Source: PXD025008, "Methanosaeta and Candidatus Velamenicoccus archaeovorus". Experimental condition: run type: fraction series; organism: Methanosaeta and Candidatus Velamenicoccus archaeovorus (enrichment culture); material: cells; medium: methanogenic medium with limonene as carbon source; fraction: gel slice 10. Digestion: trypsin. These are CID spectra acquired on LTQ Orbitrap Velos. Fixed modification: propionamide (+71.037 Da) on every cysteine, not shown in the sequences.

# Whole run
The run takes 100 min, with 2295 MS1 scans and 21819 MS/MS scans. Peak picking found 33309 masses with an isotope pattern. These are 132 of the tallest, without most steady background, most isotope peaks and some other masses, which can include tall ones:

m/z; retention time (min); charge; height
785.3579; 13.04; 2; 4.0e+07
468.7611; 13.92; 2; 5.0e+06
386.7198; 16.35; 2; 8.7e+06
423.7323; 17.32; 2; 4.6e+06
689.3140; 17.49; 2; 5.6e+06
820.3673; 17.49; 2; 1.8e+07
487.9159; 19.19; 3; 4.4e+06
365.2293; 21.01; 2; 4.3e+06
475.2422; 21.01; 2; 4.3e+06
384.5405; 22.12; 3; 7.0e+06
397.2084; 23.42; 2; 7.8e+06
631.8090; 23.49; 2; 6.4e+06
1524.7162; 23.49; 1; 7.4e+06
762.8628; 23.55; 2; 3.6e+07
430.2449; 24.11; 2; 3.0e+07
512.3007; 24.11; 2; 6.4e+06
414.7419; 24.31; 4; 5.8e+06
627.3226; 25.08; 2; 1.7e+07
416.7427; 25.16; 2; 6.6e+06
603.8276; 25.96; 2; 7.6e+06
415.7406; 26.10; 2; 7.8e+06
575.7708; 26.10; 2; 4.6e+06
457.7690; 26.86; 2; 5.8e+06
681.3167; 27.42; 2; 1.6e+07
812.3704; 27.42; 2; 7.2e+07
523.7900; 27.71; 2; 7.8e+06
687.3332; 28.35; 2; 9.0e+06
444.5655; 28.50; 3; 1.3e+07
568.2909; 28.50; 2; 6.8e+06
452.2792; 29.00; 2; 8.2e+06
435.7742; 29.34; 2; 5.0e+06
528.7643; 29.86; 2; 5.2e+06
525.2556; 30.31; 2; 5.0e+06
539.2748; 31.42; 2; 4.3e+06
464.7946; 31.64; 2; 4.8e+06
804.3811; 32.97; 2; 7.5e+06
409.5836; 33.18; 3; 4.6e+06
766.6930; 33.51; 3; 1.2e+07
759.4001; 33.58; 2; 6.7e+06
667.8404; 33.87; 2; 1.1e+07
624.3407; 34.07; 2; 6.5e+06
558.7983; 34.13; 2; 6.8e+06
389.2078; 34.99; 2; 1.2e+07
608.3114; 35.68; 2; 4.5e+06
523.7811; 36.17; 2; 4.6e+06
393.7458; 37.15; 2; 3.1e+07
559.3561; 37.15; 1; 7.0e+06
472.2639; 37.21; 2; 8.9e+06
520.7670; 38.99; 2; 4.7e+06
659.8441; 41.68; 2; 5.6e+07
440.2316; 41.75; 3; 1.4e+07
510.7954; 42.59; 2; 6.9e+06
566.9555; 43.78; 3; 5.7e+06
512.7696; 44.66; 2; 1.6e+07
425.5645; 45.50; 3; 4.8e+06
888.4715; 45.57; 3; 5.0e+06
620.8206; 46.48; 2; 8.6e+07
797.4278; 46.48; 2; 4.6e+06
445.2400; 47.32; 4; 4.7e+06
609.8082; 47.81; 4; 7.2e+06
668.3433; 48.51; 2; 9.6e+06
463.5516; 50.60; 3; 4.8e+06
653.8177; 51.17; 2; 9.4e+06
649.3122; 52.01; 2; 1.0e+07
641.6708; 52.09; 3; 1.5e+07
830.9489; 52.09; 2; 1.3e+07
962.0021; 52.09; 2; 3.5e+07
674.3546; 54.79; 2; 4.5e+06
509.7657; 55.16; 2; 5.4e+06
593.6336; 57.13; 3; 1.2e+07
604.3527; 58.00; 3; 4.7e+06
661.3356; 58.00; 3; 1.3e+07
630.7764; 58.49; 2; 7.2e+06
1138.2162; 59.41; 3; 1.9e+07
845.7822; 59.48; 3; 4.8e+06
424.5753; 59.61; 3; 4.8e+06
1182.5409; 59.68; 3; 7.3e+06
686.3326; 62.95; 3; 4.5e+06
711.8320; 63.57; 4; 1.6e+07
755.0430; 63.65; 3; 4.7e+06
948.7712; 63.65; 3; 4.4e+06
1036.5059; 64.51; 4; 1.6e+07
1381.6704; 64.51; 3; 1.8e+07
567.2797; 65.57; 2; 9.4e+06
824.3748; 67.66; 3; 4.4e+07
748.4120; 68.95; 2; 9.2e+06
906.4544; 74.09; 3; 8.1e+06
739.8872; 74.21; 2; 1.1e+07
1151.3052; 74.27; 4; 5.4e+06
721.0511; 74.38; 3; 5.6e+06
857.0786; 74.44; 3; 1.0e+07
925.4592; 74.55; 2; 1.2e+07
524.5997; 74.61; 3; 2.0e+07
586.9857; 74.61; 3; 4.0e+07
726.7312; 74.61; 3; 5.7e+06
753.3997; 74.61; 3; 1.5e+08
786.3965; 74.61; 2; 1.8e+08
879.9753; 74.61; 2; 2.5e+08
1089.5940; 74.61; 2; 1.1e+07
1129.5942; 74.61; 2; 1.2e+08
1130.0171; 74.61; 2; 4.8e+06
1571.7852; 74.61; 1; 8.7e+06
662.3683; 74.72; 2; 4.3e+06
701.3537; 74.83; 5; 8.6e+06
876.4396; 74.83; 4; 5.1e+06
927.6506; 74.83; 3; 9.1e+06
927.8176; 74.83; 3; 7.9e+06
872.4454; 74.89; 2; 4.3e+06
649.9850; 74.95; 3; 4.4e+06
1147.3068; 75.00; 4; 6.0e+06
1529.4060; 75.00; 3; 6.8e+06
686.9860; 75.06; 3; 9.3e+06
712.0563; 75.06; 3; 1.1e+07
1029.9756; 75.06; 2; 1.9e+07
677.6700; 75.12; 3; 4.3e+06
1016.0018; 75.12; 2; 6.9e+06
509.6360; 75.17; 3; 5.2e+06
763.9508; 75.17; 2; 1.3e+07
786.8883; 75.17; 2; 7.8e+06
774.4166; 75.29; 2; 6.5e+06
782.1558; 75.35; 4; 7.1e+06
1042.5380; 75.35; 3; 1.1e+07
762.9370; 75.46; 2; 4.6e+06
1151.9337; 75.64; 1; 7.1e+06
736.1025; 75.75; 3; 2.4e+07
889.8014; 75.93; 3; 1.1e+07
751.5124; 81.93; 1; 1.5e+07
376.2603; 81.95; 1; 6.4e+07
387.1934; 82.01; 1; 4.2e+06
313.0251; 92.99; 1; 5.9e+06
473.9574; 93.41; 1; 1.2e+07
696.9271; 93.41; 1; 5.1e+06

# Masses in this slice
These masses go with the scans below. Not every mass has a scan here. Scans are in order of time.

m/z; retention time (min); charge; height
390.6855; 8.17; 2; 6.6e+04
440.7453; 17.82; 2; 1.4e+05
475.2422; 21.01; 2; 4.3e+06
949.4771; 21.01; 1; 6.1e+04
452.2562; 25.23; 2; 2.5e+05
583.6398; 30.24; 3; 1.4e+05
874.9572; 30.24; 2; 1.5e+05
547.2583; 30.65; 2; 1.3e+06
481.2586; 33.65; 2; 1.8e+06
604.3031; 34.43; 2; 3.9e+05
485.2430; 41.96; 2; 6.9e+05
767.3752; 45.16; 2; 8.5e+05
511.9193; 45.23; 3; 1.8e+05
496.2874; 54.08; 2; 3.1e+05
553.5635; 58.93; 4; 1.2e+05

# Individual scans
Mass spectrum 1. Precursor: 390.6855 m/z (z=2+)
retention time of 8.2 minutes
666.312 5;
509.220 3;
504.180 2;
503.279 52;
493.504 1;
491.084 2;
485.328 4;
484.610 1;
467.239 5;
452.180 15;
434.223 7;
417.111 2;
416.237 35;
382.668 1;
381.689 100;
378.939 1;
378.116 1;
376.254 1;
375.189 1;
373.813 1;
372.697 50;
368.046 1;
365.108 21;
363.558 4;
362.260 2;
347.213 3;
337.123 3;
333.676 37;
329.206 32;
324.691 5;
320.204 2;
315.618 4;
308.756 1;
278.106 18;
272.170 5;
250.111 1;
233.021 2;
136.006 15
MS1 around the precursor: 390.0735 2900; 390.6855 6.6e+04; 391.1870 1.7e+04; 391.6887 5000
Fragment ions: y2 +PR = 272.170; y3 +G = 329.206; y4 +S = 416.237; y6 +YS = 666.312; y6^2 = 333.676; b3 +GGY = 278.106; b5 +SS = 452.180; a3 = 250.111; prec-18^2 = 381.689
Candidates:
1. GGYSSGPR	99%

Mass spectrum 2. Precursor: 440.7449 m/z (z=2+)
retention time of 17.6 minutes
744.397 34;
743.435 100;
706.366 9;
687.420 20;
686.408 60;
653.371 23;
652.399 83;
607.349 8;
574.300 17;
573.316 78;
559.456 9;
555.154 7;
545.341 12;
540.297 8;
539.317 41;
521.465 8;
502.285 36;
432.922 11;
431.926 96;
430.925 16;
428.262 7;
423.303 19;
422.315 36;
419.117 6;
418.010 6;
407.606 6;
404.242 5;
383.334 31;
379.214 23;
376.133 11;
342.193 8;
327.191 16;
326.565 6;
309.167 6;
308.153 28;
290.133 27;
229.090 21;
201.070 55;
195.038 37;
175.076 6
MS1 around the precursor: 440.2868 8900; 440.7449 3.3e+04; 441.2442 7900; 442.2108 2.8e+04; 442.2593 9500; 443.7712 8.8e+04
Fragment ions: y4 = 502.285; y5 +A = 573.316; y6 +I = 686.408; y7 +G = 743.435; b4 = 379.214; b7 +PMV = 706.366; y6 isotope = 687.420
Candidates:
1. HGIAPMVR	99%

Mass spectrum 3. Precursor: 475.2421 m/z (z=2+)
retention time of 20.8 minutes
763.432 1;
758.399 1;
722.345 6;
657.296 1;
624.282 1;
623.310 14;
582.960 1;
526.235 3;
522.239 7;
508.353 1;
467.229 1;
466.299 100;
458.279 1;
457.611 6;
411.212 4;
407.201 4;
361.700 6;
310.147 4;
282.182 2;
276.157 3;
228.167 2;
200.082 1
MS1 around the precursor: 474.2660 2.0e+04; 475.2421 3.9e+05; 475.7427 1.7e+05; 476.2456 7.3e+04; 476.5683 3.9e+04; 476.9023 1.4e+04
Fragment ions: y2 +TR = 276.157; y3 +M = 407.201; y4 +D = 522.239; y6 +VT = 722.345; y7^2 +V = 411.212; b5-17 = 526.235; b6-17 = 657.296
Candidates:
1. QVVTDMTR	99%

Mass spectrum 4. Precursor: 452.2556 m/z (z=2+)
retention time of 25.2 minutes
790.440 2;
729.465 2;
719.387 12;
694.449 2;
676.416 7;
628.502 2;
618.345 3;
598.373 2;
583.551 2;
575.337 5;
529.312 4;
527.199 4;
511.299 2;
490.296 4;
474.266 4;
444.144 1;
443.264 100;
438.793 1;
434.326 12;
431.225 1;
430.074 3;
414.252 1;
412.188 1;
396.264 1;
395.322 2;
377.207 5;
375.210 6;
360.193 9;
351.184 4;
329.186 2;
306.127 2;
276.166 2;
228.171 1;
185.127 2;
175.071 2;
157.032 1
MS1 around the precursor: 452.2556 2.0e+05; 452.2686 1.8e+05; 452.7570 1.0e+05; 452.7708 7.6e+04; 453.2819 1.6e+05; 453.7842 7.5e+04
Fragment ions: y3 +AMR = 377.207; y4 +I = 490.296; y5 +Q = 618.345; y6 +T = 719.387; y6^2 = 360.193; y7 +A = 790.440; b2 +LA = 185.127; b4 +TQ = 414.252; b6 +IA = 598.373; y6-18^2 = 351.184; prec-18^2 = 443.264
Candidates:
1. LATQIAMR	99%

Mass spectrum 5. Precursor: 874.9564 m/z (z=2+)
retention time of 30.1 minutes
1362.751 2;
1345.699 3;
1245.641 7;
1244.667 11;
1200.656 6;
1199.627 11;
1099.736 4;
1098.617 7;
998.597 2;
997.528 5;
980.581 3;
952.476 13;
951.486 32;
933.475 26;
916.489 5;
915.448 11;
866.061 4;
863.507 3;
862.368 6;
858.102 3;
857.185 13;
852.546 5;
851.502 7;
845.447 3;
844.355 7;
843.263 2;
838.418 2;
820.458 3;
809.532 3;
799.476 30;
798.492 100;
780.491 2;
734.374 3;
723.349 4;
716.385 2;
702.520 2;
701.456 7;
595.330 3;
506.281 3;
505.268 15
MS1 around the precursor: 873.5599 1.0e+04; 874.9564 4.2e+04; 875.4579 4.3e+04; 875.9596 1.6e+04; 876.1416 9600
Fragment ions: y4 = 505.268; y9 = 997.528; y10 +T = 1098.617; y11 +T = 1199.627; y12 +Y = 1362.751; b9 = 951.486; b12 +PPV = 1244.667; b13 +T = 1345.699; y8-18 = 851.502; y13-18^2 = 723.349; b7-18 = 734.374; b9-18 = 933.475; b9 isotope = 952.476
Candidates:
1. ITATYTTQAPPVTEQK	90%

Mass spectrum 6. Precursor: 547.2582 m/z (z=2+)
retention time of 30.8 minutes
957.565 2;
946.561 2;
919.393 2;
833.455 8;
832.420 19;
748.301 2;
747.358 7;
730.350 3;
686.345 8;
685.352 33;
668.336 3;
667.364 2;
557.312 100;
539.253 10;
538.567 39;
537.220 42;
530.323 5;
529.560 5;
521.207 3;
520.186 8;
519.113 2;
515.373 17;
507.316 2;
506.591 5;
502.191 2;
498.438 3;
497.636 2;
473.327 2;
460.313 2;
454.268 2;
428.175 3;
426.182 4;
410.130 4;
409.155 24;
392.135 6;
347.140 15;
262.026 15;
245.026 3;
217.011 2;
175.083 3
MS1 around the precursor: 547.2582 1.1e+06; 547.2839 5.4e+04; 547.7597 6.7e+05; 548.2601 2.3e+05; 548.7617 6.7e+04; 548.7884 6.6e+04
Fragment ions: y5 = 557.312; y6 +Q = 685.352; y7 +F = 832.420; b3 +M[+15.9949]NF = 409.155; b4 +Q = 537.220; b6 +PL = 747.358; b8 +GD = 919.393; y6-18 = 667.364; y6-17 = 668.336; b3-17 = 392.135; b4-17 = 520.186; b6-17 = 730.350; y6 isotope = 686.345
Candidates:
1. M[+15.9949]NFQPLGDR	99%

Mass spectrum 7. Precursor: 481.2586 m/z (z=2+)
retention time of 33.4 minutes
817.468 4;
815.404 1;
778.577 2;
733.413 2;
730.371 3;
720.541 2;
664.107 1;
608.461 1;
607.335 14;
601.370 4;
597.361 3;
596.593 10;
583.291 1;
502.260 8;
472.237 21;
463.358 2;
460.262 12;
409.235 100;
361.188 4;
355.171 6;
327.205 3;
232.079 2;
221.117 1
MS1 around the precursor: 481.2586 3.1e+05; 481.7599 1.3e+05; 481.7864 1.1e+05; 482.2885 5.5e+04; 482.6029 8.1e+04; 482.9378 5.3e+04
Fragment ions: y3 +EGR = 361.188; y4 +V = 460.262; y5 +F = 607.335; y7 +PL = 817.468; y7^2 = 409.235; b5 = 502.260; b7 +VE = 730.371; prec-18^2 = 472.237
Candidates:
1. GSPLFVEGR	99%

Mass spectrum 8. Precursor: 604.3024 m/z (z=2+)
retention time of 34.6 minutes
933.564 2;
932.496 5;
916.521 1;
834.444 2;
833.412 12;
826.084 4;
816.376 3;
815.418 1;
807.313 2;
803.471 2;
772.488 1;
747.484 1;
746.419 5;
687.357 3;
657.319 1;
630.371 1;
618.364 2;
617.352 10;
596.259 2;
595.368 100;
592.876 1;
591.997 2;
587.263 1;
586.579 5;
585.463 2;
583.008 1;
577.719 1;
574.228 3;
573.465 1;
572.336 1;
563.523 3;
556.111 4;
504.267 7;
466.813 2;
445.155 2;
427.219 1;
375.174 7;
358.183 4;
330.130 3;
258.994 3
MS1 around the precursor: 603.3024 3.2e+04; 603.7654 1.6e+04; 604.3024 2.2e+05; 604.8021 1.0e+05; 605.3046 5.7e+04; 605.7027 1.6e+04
Fragment ions: y4 = 504.267; y5 +L = 617.352; y6 +E = 746.419; y7 +S = 833.412; y8 +V = 932.496; b3 +QM[+15.9949]V = 375.174; y7-18 = 815.418; b4-17 = 445.155; b5-17 = 574.228; b7-17 = 816.376; y5 isotope = 618.364
Candidates:
1. QM[+15.9949]VSELESLR	99%

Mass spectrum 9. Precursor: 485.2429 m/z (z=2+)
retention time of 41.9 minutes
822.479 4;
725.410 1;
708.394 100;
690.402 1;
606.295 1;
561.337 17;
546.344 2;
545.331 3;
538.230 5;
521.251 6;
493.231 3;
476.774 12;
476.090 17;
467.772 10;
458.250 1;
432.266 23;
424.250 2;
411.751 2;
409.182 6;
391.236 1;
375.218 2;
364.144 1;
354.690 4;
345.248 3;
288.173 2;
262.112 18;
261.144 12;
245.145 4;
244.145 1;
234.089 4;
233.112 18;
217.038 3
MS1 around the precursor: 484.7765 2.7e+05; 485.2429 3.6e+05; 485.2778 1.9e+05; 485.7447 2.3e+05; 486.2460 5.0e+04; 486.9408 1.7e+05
Fragment ions: y4 = 432.266; y6 +FE = 708.394; y6^2 = 354.690; b2 +FN = 262.112; b3 +F = 409.182; b4 +E = 538.230
Candidates:
1. FNFEGSLR	90%

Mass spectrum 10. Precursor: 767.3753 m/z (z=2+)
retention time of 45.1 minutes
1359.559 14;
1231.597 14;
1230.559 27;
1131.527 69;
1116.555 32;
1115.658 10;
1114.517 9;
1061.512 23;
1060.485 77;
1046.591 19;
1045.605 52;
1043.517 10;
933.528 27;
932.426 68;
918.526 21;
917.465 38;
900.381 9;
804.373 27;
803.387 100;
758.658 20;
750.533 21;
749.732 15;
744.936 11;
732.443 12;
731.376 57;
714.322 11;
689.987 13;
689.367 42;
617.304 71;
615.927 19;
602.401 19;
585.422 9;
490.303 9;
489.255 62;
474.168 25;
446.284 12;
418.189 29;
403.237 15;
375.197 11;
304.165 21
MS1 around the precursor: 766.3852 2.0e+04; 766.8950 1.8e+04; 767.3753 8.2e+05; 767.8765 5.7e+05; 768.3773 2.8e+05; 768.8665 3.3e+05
Fragment ions: y5 = 617.304; y6 +W = 803.387; y7 +E = 932.426; y8 +Q = 1060.485; y9 +A = 1131.527; b3 +GVF = 304.165; b4 +V = 403.237; b7 +AQE = 731.376; b8 +W = 917.465; b10 +QA = 1116.555; y9-17 = 1114.517
Candidates:
1. GVFVAQEWQANER	99%

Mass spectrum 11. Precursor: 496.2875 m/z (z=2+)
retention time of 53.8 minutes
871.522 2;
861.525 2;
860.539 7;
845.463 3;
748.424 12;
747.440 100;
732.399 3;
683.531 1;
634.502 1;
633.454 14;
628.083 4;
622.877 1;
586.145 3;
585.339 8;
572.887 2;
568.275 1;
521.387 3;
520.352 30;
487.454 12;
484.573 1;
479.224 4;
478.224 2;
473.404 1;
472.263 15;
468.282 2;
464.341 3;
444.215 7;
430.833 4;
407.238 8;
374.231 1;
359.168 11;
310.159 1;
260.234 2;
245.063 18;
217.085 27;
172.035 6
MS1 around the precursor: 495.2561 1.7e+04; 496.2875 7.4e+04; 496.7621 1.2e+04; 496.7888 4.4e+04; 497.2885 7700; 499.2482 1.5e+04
Fragment ions: y3 +M[+15.9949]IK = 407.238; y6 +NIL = 747.440; y6^2 = 374.231; y7 +I = 860.539; b3 +MIN = 359.168; b4 +I = 472.263; b5 +L = 585.339; b6 +M[+15.9949] = 732.399; b7 +I = 845.463
Candidates:
1. MINILM[+15.9949]IK	99%

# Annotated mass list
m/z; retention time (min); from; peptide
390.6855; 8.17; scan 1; GGYSSGPR
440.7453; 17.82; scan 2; HGIAPMVR
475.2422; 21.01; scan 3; QVVTDMTR
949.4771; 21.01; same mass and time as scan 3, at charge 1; QVVTDMTR
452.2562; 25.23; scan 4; LATQIAMR
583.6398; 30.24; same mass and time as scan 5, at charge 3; ITATYTTQAPPVTEQK
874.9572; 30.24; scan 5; ITATYTTQAPPVTEQK
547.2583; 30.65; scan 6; M[+15.9949]NFQPLGDR
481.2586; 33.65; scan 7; GSPLFVEGR
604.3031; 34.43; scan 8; QM[+15.9949]VSELESLR
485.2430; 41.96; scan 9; FNFEGSLR
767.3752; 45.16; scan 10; GVFVAQEWQANER
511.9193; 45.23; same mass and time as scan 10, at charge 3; GVFVAQEWQANER
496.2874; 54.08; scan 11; MINILM[+15.9949]IK
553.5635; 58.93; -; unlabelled